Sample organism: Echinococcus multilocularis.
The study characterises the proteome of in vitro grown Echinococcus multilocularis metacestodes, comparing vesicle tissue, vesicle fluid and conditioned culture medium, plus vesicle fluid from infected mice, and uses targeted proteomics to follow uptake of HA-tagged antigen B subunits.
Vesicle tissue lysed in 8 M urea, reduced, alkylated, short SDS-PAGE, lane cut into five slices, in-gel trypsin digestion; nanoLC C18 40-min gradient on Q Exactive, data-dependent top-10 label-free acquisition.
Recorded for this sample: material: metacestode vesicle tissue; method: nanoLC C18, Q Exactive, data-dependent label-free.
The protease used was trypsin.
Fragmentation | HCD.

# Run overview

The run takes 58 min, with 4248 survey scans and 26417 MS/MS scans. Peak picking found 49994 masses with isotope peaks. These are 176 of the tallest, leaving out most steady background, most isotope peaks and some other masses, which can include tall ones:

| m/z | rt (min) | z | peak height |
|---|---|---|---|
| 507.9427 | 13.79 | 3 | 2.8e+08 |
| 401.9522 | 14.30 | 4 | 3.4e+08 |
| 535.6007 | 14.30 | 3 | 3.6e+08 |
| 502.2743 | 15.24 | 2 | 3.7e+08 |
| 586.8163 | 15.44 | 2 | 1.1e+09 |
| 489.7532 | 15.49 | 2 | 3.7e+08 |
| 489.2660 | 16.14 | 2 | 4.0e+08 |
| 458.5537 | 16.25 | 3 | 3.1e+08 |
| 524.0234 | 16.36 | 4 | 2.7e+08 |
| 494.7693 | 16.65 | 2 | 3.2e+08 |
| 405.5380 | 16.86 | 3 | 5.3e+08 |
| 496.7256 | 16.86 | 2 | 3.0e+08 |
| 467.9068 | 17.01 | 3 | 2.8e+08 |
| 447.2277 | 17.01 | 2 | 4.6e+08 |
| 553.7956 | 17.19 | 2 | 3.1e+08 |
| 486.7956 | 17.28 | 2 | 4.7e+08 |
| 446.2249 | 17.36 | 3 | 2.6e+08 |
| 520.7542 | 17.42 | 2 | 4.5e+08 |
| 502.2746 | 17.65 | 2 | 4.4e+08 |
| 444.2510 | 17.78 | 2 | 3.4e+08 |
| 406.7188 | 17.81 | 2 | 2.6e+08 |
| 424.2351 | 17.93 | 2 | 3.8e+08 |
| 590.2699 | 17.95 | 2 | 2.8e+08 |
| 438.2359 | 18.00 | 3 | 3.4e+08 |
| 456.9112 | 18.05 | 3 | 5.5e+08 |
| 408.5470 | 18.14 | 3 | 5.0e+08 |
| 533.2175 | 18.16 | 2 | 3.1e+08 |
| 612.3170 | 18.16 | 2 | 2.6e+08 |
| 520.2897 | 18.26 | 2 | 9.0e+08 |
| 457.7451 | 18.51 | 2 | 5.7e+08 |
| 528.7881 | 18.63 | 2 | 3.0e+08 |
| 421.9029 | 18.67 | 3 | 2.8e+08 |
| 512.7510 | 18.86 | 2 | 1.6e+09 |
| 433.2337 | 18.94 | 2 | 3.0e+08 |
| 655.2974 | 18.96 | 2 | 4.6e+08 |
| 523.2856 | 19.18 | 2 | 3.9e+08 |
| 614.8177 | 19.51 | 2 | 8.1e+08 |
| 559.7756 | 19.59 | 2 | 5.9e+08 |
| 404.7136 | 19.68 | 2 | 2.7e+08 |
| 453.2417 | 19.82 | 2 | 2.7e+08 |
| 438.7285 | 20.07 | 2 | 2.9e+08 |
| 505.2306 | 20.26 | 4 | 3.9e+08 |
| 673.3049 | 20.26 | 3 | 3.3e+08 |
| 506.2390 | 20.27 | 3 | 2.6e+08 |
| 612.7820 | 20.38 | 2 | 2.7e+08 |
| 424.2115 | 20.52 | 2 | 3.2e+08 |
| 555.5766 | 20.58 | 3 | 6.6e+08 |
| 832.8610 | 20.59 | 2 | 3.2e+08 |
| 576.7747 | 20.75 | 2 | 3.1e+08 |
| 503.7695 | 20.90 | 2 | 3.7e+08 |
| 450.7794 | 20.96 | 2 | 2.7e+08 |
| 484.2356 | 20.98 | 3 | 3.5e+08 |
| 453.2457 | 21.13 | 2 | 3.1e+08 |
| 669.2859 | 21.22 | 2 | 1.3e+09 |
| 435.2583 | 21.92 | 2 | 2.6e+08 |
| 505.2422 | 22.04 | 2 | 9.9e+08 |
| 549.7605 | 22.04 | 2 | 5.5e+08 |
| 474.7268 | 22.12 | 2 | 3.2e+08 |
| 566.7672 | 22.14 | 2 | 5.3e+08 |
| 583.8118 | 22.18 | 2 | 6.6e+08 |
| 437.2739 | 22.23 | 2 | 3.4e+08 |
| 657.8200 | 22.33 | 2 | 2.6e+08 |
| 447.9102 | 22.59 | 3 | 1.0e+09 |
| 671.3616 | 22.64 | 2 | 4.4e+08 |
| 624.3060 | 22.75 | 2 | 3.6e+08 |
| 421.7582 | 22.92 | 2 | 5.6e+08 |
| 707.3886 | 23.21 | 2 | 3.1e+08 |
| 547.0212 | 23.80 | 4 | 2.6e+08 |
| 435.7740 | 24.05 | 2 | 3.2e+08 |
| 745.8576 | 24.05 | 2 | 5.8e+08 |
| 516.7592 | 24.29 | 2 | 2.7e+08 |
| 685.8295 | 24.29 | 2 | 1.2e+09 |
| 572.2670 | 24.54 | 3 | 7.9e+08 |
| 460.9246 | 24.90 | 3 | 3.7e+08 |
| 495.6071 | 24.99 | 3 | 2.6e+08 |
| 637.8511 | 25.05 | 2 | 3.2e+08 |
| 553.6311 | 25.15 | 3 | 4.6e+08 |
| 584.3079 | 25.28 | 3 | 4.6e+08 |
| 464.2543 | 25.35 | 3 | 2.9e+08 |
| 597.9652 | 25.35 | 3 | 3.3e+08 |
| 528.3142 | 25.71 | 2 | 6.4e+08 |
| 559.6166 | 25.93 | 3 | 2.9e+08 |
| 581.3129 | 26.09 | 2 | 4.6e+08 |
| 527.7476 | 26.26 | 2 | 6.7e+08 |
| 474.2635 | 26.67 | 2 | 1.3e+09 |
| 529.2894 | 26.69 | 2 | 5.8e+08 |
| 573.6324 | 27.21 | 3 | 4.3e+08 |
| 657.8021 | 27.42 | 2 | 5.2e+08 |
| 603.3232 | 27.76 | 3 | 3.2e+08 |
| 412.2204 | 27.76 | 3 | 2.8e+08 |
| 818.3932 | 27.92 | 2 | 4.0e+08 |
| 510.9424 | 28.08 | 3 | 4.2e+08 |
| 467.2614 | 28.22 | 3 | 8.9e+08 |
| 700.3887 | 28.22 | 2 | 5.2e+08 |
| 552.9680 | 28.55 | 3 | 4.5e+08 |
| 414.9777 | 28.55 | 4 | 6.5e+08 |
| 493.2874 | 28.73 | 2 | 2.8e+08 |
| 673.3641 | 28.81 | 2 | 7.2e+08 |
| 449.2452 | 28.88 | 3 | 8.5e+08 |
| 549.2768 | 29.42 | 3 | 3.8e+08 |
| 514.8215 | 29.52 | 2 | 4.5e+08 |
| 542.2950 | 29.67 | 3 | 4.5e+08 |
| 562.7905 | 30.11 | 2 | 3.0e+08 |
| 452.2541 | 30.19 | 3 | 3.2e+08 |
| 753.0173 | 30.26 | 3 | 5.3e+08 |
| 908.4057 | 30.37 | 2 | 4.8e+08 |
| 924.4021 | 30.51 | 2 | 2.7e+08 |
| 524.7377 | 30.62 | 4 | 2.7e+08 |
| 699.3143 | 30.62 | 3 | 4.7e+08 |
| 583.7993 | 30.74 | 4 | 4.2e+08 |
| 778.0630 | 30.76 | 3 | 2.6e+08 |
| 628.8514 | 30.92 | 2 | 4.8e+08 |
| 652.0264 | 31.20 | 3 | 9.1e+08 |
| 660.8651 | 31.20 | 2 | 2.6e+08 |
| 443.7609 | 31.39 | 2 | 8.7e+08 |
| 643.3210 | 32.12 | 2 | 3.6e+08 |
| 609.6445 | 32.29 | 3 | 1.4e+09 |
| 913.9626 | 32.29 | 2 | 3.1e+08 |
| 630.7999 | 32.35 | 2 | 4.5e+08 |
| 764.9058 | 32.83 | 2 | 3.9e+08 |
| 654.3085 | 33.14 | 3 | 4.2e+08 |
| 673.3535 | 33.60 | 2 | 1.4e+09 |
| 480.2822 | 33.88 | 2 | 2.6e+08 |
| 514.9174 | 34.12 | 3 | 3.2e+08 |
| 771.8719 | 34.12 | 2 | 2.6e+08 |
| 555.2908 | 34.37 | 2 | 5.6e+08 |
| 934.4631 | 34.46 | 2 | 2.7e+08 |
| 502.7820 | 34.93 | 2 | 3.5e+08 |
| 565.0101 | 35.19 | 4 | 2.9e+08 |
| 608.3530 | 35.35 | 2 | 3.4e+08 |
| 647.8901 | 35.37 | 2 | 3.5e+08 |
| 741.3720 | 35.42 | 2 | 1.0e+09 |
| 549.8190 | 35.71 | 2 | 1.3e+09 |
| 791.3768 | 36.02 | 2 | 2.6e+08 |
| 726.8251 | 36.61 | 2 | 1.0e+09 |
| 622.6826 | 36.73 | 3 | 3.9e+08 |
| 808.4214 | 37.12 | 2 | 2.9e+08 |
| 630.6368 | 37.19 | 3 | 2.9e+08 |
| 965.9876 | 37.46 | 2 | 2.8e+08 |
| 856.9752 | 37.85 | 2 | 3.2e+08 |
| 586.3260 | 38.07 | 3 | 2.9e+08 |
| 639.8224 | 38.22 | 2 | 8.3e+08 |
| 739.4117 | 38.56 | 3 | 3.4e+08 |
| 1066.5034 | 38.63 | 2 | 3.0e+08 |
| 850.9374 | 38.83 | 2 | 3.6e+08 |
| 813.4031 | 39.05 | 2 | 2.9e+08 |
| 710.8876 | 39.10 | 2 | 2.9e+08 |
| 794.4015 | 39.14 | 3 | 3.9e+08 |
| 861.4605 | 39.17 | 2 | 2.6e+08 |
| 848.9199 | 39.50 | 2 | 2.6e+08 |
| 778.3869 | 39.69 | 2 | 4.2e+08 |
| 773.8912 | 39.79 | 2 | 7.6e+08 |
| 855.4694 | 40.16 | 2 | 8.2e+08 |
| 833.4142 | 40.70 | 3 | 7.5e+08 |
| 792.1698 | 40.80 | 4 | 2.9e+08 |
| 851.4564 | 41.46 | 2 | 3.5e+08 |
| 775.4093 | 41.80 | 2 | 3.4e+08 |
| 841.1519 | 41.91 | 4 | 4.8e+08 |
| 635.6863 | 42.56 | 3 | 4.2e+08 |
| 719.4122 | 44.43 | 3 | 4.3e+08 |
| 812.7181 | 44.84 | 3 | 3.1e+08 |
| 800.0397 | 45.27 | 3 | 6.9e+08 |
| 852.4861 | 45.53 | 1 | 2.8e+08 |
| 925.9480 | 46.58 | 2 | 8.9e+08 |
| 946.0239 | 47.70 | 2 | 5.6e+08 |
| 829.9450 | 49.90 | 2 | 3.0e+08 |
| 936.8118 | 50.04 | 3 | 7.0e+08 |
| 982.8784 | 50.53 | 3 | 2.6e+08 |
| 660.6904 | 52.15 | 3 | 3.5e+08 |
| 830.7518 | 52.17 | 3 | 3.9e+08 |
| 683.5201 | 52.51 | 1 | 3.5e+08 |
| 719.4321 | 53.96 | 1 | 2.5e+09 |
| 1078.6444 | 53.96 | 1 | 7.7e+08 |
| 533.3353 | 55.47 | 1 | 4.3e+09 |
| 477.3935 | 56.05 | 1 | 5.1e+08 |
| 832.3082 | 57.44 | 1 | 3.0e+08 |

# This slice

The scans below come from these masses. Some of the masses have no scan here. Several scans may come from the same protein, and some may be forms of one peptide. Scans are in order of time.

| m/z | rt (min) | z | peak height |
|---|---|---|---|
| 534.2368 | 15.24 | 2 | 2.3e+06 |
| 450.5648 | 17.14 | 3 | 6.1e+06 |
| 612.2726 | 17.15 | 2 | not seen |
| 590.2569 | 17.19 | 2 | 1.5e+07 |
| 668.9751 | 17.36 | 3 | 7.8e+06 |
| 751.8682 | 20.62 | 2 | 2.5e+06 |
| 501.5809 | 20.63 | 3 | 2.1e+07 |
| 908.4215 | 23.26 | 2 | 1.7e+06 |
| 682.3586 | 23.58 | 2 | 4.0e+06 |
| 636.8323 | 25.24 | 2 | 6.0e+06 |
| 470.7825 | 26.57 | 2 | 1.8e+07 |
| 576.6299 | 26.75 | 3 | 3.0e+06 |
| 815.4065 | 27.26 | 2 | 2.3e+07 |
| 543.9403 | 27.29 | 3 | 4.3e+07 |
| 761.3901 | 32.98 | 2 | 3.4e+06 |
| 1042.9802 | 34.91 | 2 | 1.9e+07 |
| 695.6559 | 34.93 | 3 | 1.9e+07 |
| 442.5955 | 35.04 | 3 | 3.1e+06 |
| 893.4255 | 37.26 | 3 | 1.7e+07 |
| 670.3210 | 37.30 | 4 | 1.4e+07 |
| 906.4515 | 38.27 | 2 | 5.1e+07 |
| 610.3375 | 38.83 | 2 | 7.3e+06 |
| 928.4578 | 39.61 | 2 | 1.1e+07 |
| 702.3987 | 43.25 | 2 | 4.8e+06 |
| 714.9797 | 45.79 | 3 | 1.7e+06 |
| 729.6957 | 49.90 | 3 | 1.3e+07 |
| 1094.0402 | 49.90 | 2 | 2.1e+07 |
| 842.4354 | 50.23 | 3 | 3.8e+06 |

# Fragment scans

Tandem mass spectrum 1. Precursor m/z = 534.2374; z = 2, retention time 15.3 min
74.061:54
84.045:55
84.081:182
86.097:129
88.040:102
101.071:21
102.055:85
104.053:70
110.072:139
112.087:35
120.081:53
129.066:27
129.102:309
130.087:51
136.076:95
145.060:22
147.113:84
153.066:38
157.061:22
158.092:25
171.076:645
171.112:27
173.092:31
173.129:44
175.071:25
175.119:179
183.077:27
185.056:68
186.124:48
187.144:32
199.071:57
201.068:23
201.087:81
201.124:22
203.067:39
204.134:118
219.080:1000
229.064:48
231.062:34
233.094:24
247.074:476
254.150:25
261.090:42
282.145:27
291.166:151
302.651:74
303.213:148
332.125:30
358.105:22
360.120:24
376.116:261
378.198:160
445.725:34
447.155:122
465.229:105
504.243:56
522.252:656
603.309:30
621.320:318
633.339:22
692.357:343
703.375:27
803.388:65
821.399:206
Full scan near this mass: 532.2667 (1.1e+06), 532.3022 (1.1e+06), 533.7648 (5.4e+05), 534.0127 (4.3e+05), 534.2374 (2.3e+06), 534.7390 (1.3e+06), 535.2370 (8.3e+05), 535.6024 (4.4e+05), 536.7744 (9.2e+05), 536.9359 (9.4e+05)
Sequence: DMEAVGSSSGK
Estimated confidence: firm
Annotated peaks:
  147.113 y1 +K
  204.134 y2 +G
  291.166 y3 +S
  378.198 y4 +S
  465.229 y5 +S
  522.252 y6 +G
  621.320 y7 +V
  692.357 y8 +A
  821.399 y9 +E
  247.074 b2 +DM
  376.116 b3 +E
  447.155 b4 +A
  129.102 y1-H2O
  130.087 y1-NH3
  186.124 y2-H2O
  504.243 y6-H2O
  603.309 y7-H2O
  302.651 y7-NH3^2+
  803.388 y9-H2O
  229.064 b2-H2O
  358.105 b3-H2O
  88.040 a1
  219.080 a2
  145.060 int GS
  157.061 int SS-H2O
  171.112 int AV
  173.092 int EA-CO
  175.071 int SS
  183.077 int EA-H2O
  201.087 int EA
  233.094 int ME-CO
  261.090 int ME
  332.125 int MEA
  84.045 imm(E-H2O)
  84.081 imm(K-NH3)
  102.055 imm(E)
  104.053 imm(M)

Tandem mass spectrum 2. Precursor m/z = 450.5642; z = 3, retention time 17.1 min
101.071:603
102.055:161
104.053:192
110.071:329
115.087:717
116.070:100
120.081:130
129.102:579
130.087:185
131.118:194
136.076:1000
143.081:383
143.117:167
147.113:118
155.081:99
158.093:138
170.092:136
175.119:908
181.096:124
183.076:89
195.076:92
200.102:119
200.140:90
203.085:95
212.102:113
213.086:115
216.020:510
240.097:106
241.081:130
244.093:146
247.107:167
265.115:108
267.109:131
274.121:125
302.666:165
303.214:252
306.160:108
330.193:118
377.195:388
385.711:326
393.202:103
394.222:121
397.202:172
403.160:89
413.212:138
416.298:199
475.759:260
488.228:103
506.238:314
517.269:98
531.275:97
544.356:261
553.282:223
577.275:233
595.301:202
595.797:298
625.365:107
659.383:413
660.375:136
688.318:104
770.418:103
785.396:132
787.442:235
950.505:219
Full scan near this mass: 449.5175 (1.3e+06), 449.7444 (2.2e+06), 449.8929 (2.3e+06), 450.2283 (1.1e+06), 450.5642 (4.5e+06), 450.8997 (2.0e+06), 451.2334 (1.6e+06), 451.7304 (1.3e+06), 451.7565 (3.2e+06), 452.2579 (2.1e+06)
Sequence: AAQEYQDQLKR
Estimated confidence: firm
Annotated peaks:
  175.119 y1 +R
  303.214 y2 +K
  416.298 y3 +L
  544.356 y4 +Q
  659.383 y5 +D
  330.193 y5^2+
  787.442 y6 +Q
  394.222 y6^2+
  950.505 y7 +Y
  475.759 y7^2+
  143.081 b2 +AA
  158.093 y1-NH3
  200.140 y3-NH3^2+
  770.418 y6-NH3
  385.711 y6-NH3^2+
  531.275 y8-H2O^2+
  595.301 y9-H2O^2+
  595.797 y9-NH3^2+
  115.087 a2
  200.102 int AQ
  244.093 int QD
  101.071 imm(Q)
  102.055 imm(E)
  136.076 imm(Y)

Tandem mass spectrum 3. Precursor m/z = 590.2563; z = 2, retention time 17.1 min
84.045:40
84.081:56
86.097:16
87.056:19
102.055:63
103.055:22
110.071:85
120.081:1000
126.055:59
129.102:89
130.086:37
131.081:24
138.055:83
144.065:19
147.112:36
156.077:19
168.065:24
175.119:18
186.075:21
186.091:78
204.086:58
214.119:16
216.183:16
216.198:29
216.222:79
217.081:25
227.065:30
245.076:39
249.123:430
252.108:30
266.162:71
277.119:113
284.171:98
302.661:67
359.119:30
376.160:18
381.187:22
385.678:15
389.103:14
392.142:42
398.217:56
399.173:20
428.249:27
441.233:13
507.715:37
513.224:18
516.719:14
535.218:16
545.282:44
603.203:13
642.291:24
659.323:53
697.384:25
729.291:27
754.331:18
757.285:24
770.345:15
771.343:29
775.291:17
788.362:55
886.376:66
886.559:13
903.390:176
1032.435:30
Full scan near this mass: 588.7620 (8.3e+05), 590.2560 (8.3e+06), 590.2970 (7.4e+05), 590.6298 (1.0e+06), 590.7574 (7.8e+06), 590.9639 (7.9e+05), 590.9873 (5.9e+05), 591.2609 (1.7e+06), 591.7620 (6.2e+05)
Sequence: FEDENFNHK
Estimated confidence: firm
Annotated peaks:
  147.112 y1 +K
  284.171 y2 +H
  398.217 y3 +N
  545.282 y4 +F
  659.323 y5 +N
  788.362 y6 +E
  903.390 y7 +D
  1032.435 y8 +E
  516.719 y8^2+
  277.119 b2 +FE
  392.142 b3 +D
  129.102 y1-H2O
  130.086 y1-NH3
  266.162 y2-H2O
  381.187 y3-NH3
  642.291 y5-NH3
  770.345 y6-H2O
  771.343 y6-NH3
  385.678 y6-H2O^2+
  886.376 y7-NH3
  507.715 y8-H2O^2+
  249.123 a2
  217.081 int ED-CO
  227.065 int ED-H2O
  245.076 int ED
  252.108 int NH
  359.119 int DEN
  376.160 int NFN
  84.045 imm(E-H2O)
  84.081 imm(K-NH3)
  87.056 imm(N)
  102.055 imm(E)
  110.071 imm(H)
  120.081 imm(F)

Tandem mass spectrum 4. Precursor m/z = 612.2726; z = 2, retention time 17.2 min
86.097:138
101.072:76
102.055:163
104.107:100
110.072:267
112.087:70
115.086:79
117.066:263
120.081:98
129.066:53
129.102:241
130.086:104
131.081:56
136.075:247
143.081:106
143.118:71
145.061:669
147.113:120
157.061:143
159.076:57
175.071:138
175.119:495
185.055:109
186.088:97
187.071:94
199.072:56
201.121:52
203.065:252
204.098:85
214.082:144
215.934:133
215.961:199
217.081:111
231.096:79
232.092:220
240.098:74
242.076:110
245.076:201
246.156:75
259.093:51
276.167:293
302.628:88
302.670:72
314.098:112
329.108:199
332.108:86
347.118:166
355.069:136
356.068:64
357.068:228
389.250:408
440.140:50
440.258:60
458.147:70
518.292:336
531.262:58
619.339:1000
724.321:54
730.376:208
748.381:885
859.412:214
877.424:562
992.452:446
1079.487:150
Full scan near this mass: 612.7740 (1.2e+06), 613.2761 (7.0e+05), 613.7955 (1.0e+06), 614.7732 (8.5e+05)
Sequence: SGSDEETELTR
Estimated confidence: firm
Annotated peaks:
  175.119 y1 +R
  276.167 y2 +T
  389.250 y3 +L
  518.292 y4 +E
  619.339 y5 +T
  748.381 y6 +E
  877.424 y7 +E
  992.452 y8 +D
  1079.487 y9 +S
  145.061 b2 +SG
  232.092 b3 +S
  347.118 b4 +D
  730.376 y6-H2O
  859.412 y7-H2O
  214.082 b3-H2O
  329.108 b4-H2O
  458.147 b5-H2O
  117.066 a2
  204.098 a3
  175.071 int SD-CO
  185.055 int SD-H2O
  203.065 int SD
  217.081 int DE-CO
  231.096 int ET
  245.076 int DE
  259.093 int EE
  314.098 int SDE-H2O
  332.108 int SDE
  86.097 imm(L/I)
  102.055 imm(E)
  112.087 imm(R-NH3)

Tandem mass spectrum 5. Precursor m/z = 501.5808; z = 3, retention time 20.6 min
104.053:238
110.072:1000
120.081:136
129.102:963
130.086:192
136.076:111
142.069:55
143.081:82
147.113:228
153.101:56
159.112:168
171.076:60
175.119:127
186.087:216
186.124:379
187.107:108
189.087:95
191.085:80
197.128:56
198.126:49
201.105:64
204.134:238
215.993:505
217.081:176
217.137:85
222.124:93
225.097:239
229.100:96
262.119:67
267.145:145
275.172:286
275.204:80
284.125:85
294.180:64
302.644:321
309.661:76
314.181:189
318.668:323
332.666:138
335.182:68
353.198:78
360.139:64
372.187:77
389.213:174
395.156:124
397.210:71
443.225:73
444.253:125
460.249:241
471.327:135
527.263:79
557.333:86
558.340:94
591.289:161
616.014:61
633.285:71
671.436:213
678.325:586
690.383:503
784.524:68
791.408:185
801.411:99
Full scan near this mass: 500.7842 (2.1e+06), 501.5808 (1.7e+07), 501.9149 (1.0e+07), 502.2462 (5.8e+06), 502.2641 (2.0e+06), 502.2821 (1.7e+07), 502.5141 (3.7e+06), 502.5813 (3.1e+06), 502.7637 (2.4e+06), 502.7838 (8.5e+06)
Sequence: HSKPMMLSMANAGK
Estimated confidence: firm
Annotated peaks:
  147.113 y1 +K
  204.134 y2 +G
  275.172 y3 +A
  389.213 y4 +N
  460.249 y5 +A
  591.289 y6 +M
  678.325 y7 +S
  791.408 y8 +L
  225.097 b2 +HS
  353.198 b3 +K
  129.102 y1-H2O
  130.086 y1-NH3
  186.124 y2-H2O
  187.107 y2-NH3
  372.187 y4-NH3
  443.225 y5-NH3
  335.182 b3-H2O
  360.139 int PMM
  104.053 imm(M)
  110.072 imm(H)

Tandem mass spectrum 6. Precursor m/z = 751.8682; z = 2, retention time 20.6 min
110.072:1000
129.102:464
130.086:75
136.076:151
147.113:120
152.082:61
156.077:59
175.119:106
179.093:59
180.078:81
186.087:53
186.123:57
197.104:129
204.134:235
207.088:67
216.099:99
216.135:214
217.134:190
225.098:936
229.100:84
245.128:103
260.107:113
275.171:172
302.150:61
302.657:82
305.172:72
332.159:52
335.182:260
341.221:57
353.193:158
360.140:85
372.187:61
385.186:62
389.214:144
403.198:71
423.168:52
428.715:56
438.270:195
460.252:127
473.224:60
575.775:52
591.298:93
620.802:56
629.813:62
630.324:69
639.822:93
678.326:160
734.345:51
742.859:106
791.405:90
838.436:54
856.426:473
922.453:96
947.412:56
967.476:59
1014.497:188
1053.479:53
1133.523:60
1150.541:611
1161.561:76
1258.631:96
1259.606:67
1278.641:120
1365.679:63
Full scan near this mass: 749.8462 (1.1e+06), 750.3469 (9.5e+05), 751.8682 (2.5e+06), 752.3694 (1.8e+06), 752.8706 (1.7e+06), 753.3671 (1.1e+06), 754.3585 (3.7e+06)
Same neutral mass as scan 5, at another charge and at about the same time. The peaks in common include scan 5's y1, y2, y3, y4, y5, y6, y7 and y8.
Sequence: HSKPMMLSMANAGK
Estimated confidence: firm
Annotated peaks:
  147.113 y1 +K
  204.134 y2 +G
  275.171 y3 +A
  389.214 y4 +N
  460.252 y5 +A
  591.298 y6 +M
  678.326 y7 +S
  791.405 y8 +L
  922.453 y9 +M
  1053.479 y10 +M
  1150.541 y11 +P
  575.775 y11^2+
  1278.641 y12 +K
  639.822 y12^2+
  1365.679 y13 +S
  225.098 b2 +HS
  353.193 b3 +K
  129.102 y1-H2O
  130.086 y1-NH3
  186.123 y2-H2O
  372.187 y4-NH3
  1133.523 y11-NH3
  207.088 b2-H2O
  335.182 b3-H2O
  197.104 a2
  742.859 precursor-H2O^2+
  186.087 int AN
  216.135 int SK
  229.100 int PM
  360.140 int PMM
  403.198 int LSMA
  473.224 int PMML
  110.072 imm(H)

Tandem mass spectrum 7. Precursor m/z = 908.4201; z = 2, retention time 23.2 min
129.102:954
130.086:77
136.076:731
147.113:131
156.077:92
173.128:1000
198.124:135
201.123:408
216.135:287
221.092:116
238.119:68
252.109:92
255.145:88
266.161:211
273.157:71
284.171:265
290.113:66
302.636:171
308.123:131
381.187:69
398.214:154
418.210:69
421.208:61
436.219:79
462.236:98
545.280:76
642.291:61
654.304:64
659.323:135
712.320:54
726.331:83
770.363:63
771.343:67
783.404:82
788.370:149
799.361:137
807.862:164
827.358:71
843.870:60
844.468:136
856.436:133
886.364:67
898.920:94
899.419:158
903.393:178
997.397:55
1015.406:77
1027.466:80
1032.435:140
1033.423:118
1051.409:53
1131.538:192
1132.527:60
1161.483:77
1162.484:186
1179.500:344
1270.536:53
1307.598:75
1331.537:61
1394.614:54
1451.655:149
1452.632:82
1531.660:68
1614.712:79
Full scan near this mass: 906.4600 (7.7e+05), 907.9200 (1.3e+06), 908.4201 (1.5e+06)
Sequence: SIYGSKFEDENFNHK via the M+1 peak
Estimated confidence: firm
Annotated peaks:
  147.113 y1 +K
  284.171 y2 +H
  398.214 y3 +N
  545.280 y4 +F
  659.323 y5 +N
  788.370 y6 +E
  903.393 y7 +D
  1032.435 y8 +E
  1179.500 y9 +F
  1307.598 y10 +K
  654.304 y10^2+
  1394.614 y11 +S
  1451.655 y12 +G
  726.331 y12^2+
  1614.712 y13 +Y
  807.862 y13^2+
  201.123 b2 +SI
  421.208 b4 +YG
  783.404 b7 +SKF
  1027.466 b9 +ED
  1531.660 b13
  129.102 y1-H2O
  130.086 y1-NH3
  266.161 y2-H2O
  381.187 y3-NH3
  642.291 y5-NH3
  770.363 y6-H2O
  771.343 y6-NH3
  886.364 y7-NH3
  1015.406 y8-NH3
  1161.483 y9-H2O
  1162.484 y9-NH3
  173.128 a2
  898.920 precursor-H2O^2+
  899.419 precursor-NH3^2+
  198.124 int SK-H2O
  216.135 int SK
  221.092 int YG
  252.109 int NH
  255.145 int GSK-H2O
  273.157 int GSK
  290.113 int YGS-H2O
  308.123 int YGS
  436.219 int YGSK
  136.076 imm(Y)

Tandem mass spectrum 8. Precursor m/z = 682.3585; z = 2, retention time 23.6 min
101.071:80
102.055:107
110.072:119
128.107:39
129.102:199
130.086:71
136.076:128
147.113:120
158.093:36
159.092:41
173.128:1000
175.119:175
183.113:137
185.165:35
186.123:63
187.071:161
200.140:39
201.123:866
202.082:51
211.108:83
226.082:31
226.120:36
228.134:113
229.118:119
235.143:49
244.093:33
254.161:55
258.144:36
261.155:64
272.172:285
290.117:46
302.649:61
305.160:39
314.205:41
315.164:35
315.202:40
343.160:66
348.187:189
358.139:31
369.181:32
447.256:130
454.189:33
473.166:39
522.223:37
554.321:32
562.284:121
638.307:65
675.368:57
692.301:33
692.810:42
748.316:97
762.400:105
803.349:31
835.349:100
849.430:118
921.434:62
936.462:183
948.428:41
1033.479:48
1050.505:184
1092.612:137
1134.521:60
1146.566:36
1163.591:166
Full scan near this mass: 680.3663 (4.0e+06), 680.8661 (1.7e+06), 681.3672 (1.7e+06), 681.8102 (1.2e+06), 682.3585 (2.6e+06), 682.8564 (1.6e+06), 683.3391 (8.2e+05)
Sequence: TVLNSSSIDVSNK
Estimated confidence: firm
Annotated peaks:
  147.113 y1 +K
  261.155 y2 +N
  348.187 y3 +S
  447.256 y4 +V
  562.284 y5 +D
  675.368 y6 +I
  762.400 y7 +S
  849.430 y8 +S
  936.462 y9 +S
  1050.505 y10 +N
  1163.591 y11 +L
  201.123 b2 +TV
  314.205 b3 +L
  129.102 y1-H2O
  130.086 y1-NH3
  1033.479 y10-NH3
  1146.566 y11-NH3
  183.113 b2-H2O
  173.128 a2
  200.140 int LN-CO
  202.082 int NS
  228.134 int LN
  315.164 int LNS
Probably co-isolated: EVGEISPEMDEK [z=2] - b2 229.118, y4 522.223, y6 748.316, y7 835.349, y8 948.428

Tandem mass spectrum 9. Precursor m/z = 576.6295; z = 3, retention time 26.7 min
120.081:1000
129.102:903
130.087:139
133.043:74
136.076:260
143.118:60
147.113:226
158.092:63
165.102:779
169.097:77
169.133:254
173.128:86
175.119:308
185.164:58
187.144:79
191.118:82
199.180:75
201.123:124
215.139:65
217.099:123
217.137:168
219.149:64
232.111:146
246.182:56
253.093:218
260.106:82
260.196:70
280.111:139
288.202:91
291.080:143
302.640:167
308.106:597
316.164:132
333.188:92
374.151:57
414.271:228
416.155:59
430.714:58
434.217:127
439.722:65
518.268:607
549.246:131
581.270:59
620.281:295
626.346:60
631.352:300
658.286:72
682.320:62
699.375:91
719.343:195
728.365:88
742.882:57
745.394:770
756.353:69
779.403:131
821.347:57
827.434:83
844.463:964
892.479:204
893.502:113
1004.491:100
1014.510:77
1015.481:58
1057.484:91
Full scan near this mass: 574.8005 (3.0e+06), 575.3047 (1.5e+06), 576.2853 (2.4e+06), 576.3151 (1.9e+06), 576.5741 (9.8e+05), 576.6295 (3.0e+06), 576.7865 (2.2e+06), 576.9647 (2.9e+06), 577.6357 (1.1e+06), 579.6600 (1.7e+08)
Sequence: ADKEHLTTIVADMQR
Estimated confidence: good
Annotated peaks:
  175.119 y1 +R
  434.217 y3 +MQ
  549.246 y4 +D
  620.281 y5 +A
  719.343 y6 +V
  581.270 b5
  158.092 y1-NH3
  439.722 b8-H2O^2+
Probably co-isolated: HDYIEYALK [z=2] - y1 147.113, b2 253.093, y2 260.196, b3 416.155, b5 658.286, b6 821.347, y8 1014.510

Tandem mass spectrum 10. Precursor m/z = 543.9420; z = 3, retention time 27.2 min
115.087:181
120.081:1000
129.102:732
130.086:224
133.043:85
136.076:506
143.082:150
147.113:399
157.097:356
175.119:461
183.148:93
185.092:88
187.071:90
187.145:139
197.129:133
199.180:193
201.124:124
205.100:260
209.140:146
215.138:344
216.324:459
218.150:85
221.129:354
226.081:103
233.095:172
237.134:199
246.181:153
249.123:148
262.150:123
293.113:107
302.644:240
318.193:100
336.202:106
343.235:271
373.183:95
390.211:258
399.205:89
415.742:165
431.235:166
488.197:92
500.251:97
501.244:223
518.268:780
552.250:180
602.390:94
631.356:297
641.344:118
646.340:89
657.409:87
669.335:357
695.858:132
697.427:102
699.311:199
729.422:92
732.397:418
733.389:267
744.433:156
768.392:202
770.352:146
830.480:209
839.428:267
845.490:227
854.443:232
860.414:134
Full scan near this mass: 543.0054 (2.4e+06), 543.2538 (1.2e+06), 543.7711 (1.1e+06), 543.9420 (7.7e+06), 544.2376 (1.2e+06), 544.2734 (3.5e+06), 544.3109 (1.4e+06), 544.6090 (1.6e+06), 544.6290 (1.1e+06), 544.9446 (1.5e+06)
Sequence: HVVFGEVESGEDVVK
Estimated confidence: good
Annotated peaks:
  147.113 y1 +K
  246.181 y2 +V
  646.340 y6
  237.134 b2 +HV
  336.202 b3 +V
  669.335 b6 +FGE
  129.102 y1-H2O
  130.086 y1-NH3
  318.193 b3-H2O
  209.140 a2
  641.344 a6
  120.081 imm(F)
Probably co-isolated: KYEMFAQTLQQSR [z=3] - y1 175.119, y2 262.150, y3 390.211, y4 518.268, b4 552.250, b5 699.311, y6 732.397, b6 770.352

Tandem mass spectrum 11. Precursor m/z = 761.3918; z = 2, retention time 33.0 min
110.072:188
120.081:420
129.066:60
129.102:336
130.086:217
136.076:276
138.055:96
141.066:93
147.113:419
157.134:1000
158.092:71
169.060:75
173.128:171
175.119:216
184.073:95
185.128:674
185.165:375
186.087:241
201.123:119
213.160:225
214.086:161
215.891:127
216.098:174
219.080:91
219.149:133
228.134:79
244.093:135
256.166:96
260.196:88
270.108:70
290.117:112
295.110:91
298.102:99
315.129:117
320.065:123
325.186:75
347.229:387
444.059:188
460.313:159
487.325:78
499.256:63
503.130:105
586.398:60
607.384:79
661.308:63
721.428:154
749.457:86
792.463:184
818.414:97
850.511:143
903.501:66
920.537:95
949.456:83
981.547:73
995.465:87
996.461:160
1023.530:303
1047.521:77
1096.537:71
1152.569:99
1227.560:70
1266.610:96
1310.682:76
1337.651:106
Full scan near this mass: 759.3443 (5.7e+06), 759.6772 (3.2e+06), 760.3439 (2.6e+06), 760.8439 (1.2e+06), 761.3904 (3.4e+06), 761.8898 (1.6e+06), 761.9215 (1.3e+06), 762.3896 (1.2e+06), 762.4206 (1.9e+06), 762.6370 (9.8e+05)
Sequence: unidentified

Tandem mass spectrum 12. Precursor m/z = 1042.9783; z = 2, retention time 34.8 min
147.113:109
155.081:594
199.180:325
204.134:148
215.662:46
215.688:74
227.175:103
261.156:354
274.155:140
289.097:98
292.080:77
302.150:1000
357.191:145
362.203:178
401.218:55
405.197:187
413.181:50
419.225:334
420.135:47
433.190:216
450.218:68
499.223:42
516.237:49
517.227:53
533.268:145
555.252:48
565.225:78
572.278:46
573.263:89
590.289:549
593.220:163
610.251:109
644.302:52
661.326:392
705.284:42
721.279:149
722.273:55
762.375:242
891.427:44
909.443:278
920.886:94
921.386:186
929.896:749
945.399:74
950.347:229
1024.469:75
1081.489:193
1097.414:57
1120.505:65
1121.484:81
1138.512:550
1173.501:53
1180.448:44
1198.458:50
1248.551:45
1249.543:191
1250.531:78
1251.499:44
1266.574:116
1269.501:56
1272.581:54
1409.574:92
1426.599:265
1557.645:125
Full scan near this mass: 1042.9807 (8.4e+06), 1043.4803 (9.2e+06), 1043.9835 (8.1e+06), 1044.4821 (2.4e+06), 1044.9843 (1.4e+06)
Sequence: IIPGFMC(cam)QGGDFTAGNGTGGK
Estimated confidence: firm
Annotated peaks:
  147.113 y1 +K
  204.134 y2 +G
  261.156 y3 +G
  362.203 y4 +T
  419.225 y5 +G
  533.268 y6 +N
  590.289 y7 +G
  661.326 y8 +A
  762.375 y9 +T
  909.443 y10 +F
  1024.469 y11 +D
  1081.489 y12 +G
  1138.512 y13 +G
  1266.574 y14 +Q
  1426.599 y15 +C(cam)
  1557.645 y16 +M
  929.896 y19^2+ +PGF
  227.175 b2 +II
  401.218 y5-H2O
  516.237 y6-NH3
  572.278 y7-H2O
  573.263 y7-NH3
  644.302 y8-NH3
  891.427 y10-H2O
  1120.505 y13-H2O
  1121.484 y13-NH3
  1248.551 y14-H2O
  1249.543 y14-NH3
  1409.574 y15-NH3
  705.284 y15-NH3^2+
  920.886 y19-H2O^2+
  921.386 y19-NH3^2+
  199.180 a2
  155.081 int PG
  289.097 int C(cam)Q
  292.080 int MC(cam)
  302.150 int PGF
  420.135 int MC(cam)Q
  433.190 int PGFM
  593.220 int PGFMC(cam)
  721.279 int PGFMC(cam)Q

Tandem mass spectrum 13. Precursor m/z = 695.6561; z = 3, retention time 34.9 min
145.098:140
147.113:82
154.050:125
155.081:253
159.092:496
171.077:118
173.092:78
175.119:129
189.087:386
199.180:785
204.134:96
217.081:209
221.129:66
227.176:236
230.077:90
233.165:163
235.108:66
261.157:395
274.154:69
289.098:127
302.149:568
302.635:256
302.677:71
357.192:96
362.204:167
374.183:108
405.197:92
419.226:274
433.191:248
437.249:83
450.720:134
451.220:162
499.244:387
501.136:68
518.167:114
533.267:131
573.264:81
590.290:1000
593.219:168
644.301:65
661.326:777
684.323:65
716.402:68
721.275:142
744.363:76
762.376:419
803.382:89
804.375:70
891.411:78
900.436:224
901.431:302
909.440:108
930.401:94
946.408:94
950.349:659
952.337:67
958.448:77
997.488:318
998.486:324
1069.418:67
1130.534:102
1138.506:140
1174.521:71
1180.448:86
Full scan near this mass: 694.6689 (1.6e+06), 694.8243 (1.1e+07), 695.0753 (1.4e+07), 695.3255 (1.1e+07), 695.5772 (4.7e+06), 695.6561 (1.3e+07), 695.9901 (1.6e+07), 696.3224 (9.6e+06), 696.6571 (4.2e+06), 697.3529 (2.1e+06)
Same neutral mass as scan 12, at another charge and at about the same time. The peaks in common include that scan's y4, y5, y6, y7, y8, y9, y10 and y13.
Sequence: IIPGFMC(cam)QGGDFTAGNGTGGK
Estimated confidence: firm
Annotated peaks:
  147.113 y1 +K
  204.134 y2 +G
  261.157 y3 +G
  362.204 y4 +T
  419.226 y5 +G
  533.267 y6 +N
  590.290 y7 +G
  661.326 y8 +A
  762.376 y9 +T
  909.440 y10 +F
  1138.506 y13 +GGD
  227.176 b2 +II
  173.092 y4-NH3^2+
  573.264 y7-NH3
  644.301 y8-NH3
  744.363 y9-H2O
  199.180 a2
  230.077 int GGD
  302.149 int PGF
  433.191 int PGFM
  593.219 int PGFMC(cam)
  721.275 int PGFMC(cam)Q

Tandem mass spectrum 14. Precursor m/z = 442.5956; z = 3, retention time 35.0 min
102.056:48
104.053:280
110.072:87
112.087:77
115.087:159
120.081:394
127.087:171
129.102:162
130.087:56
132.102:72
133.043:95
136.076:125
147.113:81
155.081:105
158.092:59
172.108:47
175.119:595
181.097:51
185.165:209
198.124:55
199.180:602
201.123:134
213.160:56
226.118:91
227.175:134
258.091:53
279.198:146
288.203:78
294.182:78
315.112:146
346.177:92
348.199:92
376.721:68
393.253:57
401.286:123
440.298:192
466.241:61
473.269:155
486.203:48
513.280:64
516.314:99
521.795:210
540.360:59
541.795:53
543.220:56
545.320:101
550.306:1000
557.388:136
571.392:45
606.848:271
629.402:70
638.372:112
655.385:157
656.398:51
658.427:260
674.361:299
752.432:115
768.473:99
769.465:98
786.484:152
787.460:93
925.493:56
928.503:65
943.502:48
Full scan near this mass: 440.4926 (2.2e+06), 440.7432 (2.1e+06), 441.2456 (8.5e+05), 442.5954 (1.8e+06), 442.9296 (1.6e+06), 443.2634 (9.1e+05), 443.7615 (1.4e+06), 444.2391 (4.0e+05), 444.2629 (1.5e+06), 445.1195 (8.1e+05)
Sequence: LLGPC(cam)LDILRR
Estimated confidence: firm
Annotated peaks:
  175.119 y1 +R
  557.388 y4 +ILR
  279.198 y4^2+
  393.253 y6^2+ +LD
  473.269 y7^2+ +C(cam)
  521.795 y8^2+ +P
  348.199 y8^3+
  550.306 y9^2+ +G
  606.848 y10^2+ +L
  227.175 b2 +LL
  158.092 y1-NH3
  540.360 y4-NH3
  655.385 y5-NH3
  768.473 y6-NH3
  928.503 y7-NH3
  513.280 y8-NH3^2+
  541.795 y9-NH3^2+
  199.180 a2
  127.087 int GP-CO
  155.081 int GP
  258.091 int PC(cam)
  315.112 int GPC(cam)
  486.203 int PC(cam)LD
  112.087 imm(R-NH3)
  133.043 imm(C(cam))

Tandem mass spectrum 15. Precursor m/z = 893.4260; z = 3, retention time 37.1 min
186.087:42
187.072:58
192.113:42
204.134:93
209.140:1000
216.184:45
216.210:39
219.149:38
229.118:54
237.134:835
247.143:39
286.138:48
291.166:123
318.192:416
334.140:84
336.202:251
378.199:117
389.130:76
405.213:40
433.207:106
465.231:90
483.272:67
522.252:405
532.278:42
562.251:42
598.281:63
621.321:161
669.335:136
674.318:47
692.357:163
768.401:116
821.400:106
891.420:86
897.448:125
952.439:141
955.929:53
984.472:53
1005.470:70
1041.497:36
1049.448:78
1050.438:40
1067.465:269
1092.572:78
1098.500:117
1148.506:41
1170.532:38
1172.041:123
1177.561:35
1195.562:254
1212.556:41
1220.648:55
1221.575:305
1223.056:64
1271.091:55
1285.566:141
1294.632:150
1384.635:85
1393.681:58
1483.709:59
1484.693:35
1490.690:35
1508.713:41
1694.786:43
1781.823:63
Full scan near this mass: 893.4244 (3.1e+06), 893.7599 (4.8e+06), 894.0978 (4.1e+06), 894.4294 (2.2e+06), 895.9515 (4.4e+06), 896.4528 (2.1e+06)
Compared with scan 10, this peptide measures about 1048.45 Da heavier. The peaks in common include that scan's b2, b3 and b6. Moved by the same mass: that scan's y1 to 1195.562 (y12 here), y2 to 1294.632 (y13 here), y6 to 1694.786 (y17 here).
Sequence: HVVFGEVESGEDVVKDMEAVGSSSGK
Estimated confidence: firm
Annotated peaks:
  204.134 y2 +GK
  291.166 y3 +S
  378.199 y4 +S
  465.231 y5 +S
  522.252 y6 +G
  621.321 y7 +V
  692.357 y8 +A
  821.400 y9 +E
  952.439 y10 +M
  1067.465 y11 +D
  1195.562 y12 +K
  598.281 y12^2+
  1294.632 y13 +V
  1393.681 y14 +V
  1508.713 y15 +D
  1694.786 y17 +GE
  1781.823 y18 +S
  891.420 y18^2+
  955.929 y19^2+ +E
  1005.470 y20^2+ +V
  1098.500 y22^2+ +GE
  1172.041 y23^2+ +F
  1221.575 y24^2+ +V
  1271.091 y25^2+ +V
  237.134 b2 +HV
  336.202 b3 +V
  483.272 b4 +F
  669.335 b6 +GE
  768.401 b7 +V
  897.448 b8 +E
  984.472 b9 +S
  1041.497 b10 +G
  1170.532 b11 +E
  1285.566 b12 +D
  1384.635 b13 +V
  1483.709 b14 +V
  1049.448 y11-H2O
  1050.438 y11-NH3
  1177.561 y12-H2O
  1212.556 y24-H2O^2+
  318.192 b3-H2O
  209.140 a2
  187.072 int GE
  219.149 int VF-CO
  229.118 int EV
  247.143 int VF
  286.138 int GEV
  334.140 int FGE
  389.130 int SGED
  433.207 int VFGE

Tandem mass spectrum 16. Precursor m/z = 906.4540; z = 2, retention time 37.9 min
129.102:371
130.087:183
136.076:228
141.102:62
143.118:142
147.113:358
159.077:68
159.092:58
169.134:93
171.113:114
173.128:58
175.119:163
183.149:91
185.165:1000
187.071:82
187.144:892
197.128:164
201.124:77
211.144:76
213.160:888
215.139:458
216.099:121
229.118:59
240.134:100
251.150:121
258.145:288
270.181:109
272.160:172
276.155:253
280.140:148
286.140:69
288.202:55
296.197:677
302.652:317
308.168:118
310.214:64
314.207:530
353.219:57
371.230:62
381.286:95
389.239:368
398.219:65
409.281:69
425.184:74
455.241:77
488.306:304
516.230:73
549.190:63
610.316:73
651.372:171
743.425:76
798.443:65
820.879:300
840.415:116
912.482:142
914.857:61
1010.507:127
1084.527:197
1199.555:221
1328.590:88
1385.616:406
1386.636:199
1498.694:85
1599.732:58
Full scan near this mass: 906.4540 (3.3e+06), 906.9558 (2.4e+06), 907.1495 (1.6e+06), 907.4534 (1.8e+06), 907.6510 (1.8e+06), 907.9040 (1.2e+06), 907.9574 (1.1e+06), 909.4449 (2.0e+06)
Sequence: VITLGEDGDNFYVIEK
Estimated confidence: firm
Annotated peaks:
  147.113 y1 +K
  276.155 y2 +E
  389.239 y3 +I
  488.306 y4 +V
  651.372 y5 +Y
  798.443 y6 +F
  912.482 y7 +N
  1084.527 y9 +GD
  1199.555 y10 +D
  1328.590 y11 +E
  1385.616 y12 +G
  1498.694 y13 +L
  1599.732 y14 +T
  213.160 b2 +VI
  314.207 b3 +T
  129.102 y1-H2O
  130.087 y1-NH3
  258.145 y2-H2O
  371.230 y3-H2O
  296.197 b3-H2O
  409.281 b4-H2O
  185.165 a2
  143.118 int LG-CO
  159.077 int GE-CO
  171.113 int LG
  187.071 int GE
  187.144 int IT-CO
  197.128 int IT-H2O
  215.139 int IT
  272.160 int TLG
  425.184 int NFY
  136.076 imm(Y)

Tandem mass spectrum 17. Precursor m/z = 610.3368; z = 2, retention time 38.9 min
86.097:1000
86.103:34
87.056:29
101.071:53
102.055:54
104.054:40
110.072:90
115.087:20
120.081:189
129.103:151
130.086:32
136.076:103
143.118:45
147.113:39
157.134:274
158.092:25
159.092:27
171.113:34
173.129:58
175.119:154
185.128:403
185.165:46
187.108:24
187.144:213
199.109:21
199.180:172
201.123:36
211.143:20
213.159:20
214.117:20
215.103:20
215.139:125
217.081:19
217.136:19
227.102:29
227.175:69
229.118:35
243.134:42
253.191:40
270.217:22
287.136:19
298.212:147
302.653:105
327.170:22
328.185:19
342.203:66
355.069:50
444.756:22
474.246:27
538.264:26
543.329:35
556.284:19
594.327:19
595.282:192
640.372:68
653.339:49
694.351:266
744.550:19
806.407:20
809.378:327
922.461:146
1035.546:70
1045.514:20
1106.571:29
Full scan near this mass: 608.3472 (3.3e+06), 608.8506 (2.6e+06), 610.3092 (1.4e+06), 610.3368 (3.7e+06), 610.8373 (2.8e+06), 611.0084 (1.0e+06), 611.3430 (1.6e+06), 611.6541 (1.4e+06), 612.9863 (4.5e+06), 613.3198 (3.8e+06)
Sequence: LALLDVGSFER
Estimated confidence: firm
Annotated peaks:
  175.119 y1 +R
  538.264 y4 +SFE
  595.282 y5 +G
  694.351 y6 +V
  809.378 y7 +D
  922.461 y8 +L
  1035.546 y9 +L
  185.128 b2 +LA
  298.212 b3 +L
  158.092 y1-NH3
  287.136 y2-NH3
  157.134 a2
  270.217 a3
  187.108 int DV-CO
  199.180 int LL-CO
  201.123 int LD-CO
  215.103 int DV
  227.175 int LL
  229.118 int LD
  328.185 int LDV
  342.203 int LLD
  86.097 imm(L/I)
  102.055 imm(E)
  120.081 imm(F)

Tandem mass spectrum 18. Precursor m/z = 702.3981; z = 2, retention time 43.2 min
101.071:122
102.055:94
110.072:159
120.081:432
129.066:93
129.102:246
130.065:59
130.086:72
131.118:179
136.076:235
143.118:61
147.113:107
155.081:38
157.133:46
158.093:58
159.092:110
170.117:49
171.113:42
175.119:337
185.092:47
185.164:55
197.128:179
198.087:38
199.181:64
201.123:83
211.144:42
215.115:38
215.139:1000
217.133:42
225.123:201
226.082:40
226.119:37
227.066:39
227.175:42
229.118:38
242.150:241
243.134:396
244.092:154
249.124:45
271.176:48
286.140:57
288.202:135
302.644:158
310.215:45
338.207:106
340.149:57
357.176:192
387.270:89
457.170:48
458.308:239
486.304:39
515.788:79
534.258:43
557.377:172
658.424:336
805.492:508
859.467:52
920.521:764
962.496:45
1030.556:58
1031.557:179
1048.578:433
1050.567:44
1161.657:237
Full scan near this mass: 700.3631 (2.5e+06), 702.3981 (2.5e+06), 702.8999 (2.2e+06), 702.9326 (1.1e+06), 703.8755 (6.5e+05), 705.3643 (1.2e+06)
Sequence: EILQDFTVAVLR
Estimated confidence: firm
Annotated peaks:
  175.119 y1 +R
  288.202 y2 +L
  387.270 y3 +V
  458.308 y4 +A
  557.377 y5 +V
  658.424 y6 +T
  805.492 y7 +F
  920.521 y8 +D
  1048.578 y9 +Q
  1161.657 y10 +L
  243.134 b2 +EI
  158.093 y1-NH3
  271.176 y2-NH3
  1031.557 y9-NH3
  515.788 y9-H2O^2+
  225.123 b2-H2O
  338.207 b3-H2O
  102.055 a1
  215.139 a2
  143.118 int VA-CO
  171.113 int VA
  199.181 int IL-CO
  201.123 int TV
  227.175 int IL
  242.150 int LQ
  244.092 int QD
  249.124 int FT
  357.176 int LQD
  101.071 imm(Q)
  120.081 imm(F)

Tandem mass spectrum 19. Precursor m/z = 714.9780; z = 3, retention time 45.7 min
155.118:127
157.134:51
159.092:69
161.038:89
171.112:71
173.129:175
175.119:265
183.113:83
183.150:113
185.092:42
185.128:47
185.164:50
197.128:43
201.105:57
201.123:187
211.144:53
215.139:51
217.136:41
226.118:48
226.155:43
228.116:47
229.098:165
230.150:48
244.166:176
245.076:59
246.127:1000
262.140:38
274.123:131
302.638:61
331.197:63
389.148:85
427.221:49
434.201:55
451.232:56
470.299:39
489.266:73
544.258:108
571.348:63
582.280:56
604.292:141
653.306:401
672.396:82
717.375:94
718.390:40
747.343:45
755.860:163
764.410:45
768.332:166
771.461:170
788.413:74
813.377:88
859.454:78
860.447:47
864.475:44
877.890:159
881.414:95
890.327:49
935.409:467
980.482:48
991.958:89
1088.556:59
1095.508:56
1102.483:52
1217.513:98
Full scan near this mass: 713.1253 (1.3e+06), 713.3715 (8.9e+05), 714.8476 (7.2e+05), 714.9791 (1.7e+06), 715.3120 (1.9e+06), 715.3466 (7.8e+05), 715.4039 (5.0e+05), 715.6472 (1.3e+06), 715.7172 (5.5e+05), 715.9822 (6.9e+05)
Sequence: C(cam)LDEDQMRDVIDAMFER
Estimated confidence: firm
Annotated peaks:
  175.119 y1 +R
  451.232 y3 +FE
  226.118 y3^2+
  582.280 y4 +M
  653.306 y5 +A
  768.332 y6 +D
  881.414 y7 +I
  980.482 y8 +V
  1095.508 y9 +D
  755.860 y12^2+ +QMR
  813.377 y13^2+ +D
  877.890 y14^2+ +E
  935.409 y15^2+ +D
  991.958 y16^2+ +L
  274.123 b2 +C(cam)L
  389.148 b3 +D
  434.201 y3-NH3
  747.343 y12-NH3^2+
  246.127 a2
  245.076 int DE

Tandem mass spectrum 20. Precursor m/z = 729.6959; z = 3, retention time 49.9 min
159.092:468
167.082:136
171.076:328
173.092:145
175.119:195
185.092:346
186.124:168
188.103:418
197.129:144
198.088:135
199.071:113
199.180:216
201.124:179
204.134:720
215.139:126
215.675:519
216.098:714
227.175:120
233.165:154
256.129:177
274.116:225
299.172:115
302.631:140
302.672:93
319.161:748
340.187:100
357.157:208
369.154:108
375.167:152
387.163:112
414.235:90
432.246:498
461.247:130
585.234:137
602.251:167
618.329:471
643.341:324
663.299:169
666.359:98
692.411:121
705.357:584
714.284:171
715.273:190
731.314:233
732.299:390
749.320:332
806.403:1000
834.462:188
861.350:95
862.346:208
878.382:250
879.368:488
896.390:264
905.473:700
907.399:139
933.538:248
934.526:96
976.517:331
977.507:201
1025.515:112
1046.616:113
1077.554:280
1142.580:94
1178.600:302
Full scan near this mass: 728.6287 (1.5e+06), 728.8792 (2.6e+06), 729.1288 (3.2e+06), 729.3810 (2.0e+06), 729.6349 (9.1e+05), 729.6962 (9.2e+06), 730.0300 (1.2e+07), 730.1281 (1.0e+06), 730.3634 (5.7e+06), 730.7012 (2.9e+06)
Sequence: NTNGSQFFITTAVTSWLDGK
Estimated confidence: firm
Annotated peaks:
  204.134 y2 +GK
  319.161 y3 +D
  432.246 y4 +L
  618.329 y5 +W
  705.357 y6 +S
  806.403 y7 +T
  905.473 y8 +V
  976.517 y9 +A
  1077.554 y10 +T
  1178.600 y11 +T
  216.098 b2 +NT
  387.163 b4 +NG
  602.251 b6 +SQ
  749.320 b7 +F
  896.390 b8 +F
  186.124 y2-H2O
  414.235 y4-H2O
  198.088 b2-H2O
  199.071 b2-NH3
  369.154 b4-H2O
  731.314 b7-H2O
  732.299 b7-NH3
  878.382 b8-H2O
  879.368 b8-NH3
  188.103 a2
  173.092 int TA
  197.129 int IT-H2O
  201.124 int VT
  215.139 int IT
  357.157 int TSW-H2O
  375.167 int TSW
  159.092 imm(W)

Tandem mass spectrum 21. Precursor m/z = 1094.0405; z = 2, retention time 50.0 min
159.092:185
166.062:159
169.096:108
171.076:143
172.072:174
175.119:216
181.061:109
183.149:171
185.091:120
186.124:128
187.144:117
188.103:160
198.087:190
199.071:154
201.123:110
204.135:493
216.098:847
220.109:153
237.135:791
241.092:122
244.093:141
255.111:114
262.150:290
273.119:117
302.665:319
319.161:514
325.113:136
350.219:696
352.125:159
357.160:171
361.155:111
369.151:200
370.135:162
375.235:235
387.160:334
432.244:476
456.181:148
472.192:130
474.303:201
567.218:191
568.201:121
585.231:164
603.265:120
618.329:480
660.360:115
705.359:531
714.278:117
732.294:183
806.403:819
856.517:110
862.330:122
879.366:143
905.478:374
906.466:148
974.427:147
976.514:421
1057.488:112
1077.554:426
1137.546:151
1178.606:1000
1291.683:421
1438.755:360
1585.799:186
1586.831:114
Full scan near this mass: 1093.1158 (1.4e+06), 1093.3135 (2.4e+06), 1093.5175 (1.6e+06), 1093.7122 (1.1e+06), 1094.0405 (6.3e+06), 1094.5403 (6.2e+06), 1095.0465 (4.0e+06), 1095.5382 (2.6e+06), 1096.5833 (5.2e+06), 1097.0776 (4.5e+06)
The same neutral mass as scan 20, in a different charge state and at about the same time. The peaks in common include that scan's y4, y5, y6, y7, y8, y9, y10 and y11.
Sequence: NTNGSQFFITTAVTSWLDGK
Estimated confidence: firm
Annotated peaks:
  204.135 y2 +GK
  319.161 y3 +D
  432.244 y4 +L
  618.329 y5 +W
  705.359 y6 +S
  806.403 y7 +T
  905.478 y8 +V
  976.514 y9 +A
  1077.554 y10 +T
  1178.606 y11 +T
  1291.683 y12 +I
  1438.755 y13 +F
  1585.799 y14 +F
  216.098 b2 +NT
  387.160 b4 +NG
  186.124 y2-H2O
  198.087 b2-H2O
  199.071 b2-NH3
  369.151 b4-H2O
  370.135 b4-NH3
  456.181 b5-H2O
  585.231 b6-NH3
  732.294 b7-NH3
  879.366 b8-NH3
  188.103 a2
  172.072 int NG
  201.123 int VT
  255.111 int TNG-H2O
  273.119 int TNG
  159.092 imm(W)

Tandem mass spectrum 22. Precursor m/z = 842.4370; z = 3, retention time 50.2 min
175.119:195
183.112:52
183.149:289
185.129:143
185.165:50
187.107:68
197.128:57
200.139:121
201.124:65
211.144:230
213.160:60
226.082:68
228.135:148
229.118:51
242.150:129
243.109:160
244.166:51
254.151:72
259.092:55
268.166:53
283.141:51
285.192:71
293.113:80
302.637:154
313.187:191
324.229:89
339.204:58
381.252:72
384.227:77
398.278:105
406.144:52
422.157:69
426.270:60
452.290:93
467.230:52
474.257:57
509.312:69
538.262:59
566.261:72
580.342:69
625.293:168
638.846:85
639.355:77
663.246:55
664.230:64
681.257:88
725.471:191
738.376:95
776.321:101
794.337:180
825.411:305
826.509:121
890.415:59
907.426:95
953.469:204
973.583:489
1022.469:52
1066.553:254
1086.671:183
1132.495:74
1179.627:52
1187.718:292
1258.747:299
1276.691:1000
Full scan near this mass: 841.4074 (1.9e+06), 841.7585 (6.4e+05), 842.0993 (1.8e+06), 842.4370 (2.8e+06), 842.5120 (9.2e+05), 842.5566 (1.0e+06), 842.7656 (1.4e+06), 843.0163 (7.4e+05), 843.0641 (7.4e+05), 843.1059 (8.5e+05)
Sequence: QMYEELLNQVPILQSLSAYER via the M+1 peak
Estimated confidence: good
Annotated peaks:
  175.119 y1 +R
  467.230 y3 +YE
  538.262 y4 +A
  625.293 y5 +S
  738.376 y6 +L
  825.411 y7 +S
  953.469 y8 +Q
  1066.553 y9 +L
  1179.627 y10 +I
  1276.691 y11 +P
  638.846 y11^2+
  681.257 b5
  794.337 b6 +L
  907.426 b7 +L
  406.144 b3-NH3
  663.246 b5-H2O
  664.230 b5-NH3
  776.321 b6-H2O
  1132.495 b9-NH3
  324.229 int PIL
  422.157 int YEE
  452.290 int PILQ

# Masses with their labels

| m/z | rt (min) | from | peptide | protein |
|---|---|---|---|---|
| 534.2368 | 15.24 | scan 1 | DMEAVGSSSGK | Peptidyl-prolyl cis-trans isomerase (A0A068YAK8) |
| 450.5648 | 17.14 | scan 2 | AAQEYQDQLKR | Transforming acidic coiled coil containing (A0A068YEN4) |
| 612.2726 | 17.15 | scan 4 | SGSDEETELTR | cAMP-dependent protein kinase type II regulatory subunit (A0A068Y6M8) |
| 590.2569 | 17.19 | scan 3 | FEDENFNHK | Peptidyl-prolyl cis-trans isomerase (A0A068YAK8) |
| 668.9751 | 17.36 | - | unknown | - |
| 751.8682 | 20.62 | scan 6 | HSKPMMLSMANAGK | Peptidyl-prolyl cis-trans isomerase (A0A068YAK8) |
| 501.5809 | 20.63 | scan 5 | HSKPMMLSMANAGK | Peptidyl-prolyl cis-trans isomerase (A0A068YAK8) |
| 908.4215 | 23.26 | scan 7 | SIYGSKFEDENFNHK via the M+1 peak | Peptidyl-prolyl cis-trans isomerase (A0A068YAK8) |
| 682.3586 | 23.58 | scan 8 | TVLNSSSIDVSNK | Transforming acidic coiled coil containing (A0A068YEN4) |
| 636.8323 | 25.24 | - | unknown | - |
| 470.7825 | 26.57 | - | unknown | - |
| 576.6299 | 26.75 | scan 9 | ADKEHLTTIVADMQR | Transforming acidic coiled coil containing (A0A068YEN4) |
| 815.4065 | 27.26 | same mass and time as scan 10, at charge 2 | HVVFGEVESGEDVVK | Peptidyl-prolyl cis-trans isomerase (A0A068YAK8) |
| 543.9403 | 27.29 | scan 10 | HVVFGEVESGEDVVK | Peptidyl-prolyl cis-trans isomerase (A0A068YAK8) |
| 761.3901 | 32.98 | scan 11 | unknown | - |
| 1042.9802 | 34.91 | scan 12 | IIPGFMC(cam)QGGDFTAGNGTGGK | Peptidyl-prolyl cis-trans isomerase (A0A068YAK8) |
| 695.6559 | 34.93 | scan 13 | IIPGFMC(cam)QGGDFTAGNGTGGK | Peptidyl-prolyl cis-trans isomerase (A0A068YAK8) |
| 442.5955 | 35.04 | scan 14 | LLGPC(cam)LDILRR | cAMP-dependent protein kinase type II regulatory subunit (A0A068Y6M8) |
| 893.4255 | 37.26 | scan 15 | HVVFGEVESGEDVVKDMEAVGSSSGK | Peptidyl-prolyl cis-trans isomerase (A0A068YAK8) |
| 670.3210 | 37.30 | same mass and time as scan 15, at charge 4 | HVVFGEVESGEDVVKDMEAVGSSSGK | Peptidyl-prolyl cis-trans isomerase (A0A068YAK8) |
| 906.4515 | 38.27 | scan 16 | VITLGEDGDNFYVIEK | cAMP-dependent protein kinase type II regulatory subunit (A0A068Y6M8) |
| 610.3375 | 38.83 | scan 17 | LALLDVGSFER | cAMP-dependent protein kinase type II regulatory subunit (A0A068Y6M8) |
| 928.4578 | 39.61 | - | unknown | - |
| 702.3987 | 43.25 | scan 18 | EILQDFTVAVLR | cAMP-dependent protein kinase type II regulatory subunit (A0A068Y6M8) |
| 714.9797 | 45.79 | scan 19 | C(cam)LDEDQMRDVIDAMFER | cAMP-dependent protein kinase type II regulatory subunit (A0A068Y6M8) |
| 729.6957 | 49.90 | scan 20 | NTNGSQFFITTAVTSWLDGK | Peptidyl-prolyl cis-trans isomerase (A0A068YAK8) |
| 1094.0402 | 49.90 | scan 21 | NTNGSQFFITTAVTSWLDGK | Peptidyl-prolyl cis-trans isomerase (A0A068YAK8) |
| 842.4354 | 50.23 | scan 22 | QMYEELLNQVPILQSLSAYER via the M+1 peak | cAMP-dependent protein kinase type II regulatory subunit (A0A068Y6M8) |

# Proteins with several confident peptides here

- Scans 1, 3, 5, 6, 7, 10, 12, 13, 15, 20 and 21: 8 peptides of Peptidyl-prolyl cis-trans isomerase (EmuJ_000920600, A0A068YAK8). These scans cover residues 53-148 of its 161 residues.
- Scans 2, 8 and 9: 3 peptides of Transforming acidic coiled coil containing (EmuJ_000828050, A0A068YEN4). These scans cover residues 115-127, 210-224 and 299-309 of its 388 residues.
- Scans 4, 14, 16, 17, 18, 19 and 22: 7 peptides of cAMP-dependent protein kinase type II regulatory subunit (EmuJ_000775600, A0A068Y6M8). These scans cover residues 14-25, 111-127, 135-150, 219-239, 282-292 and 322-343 of its 367 residues.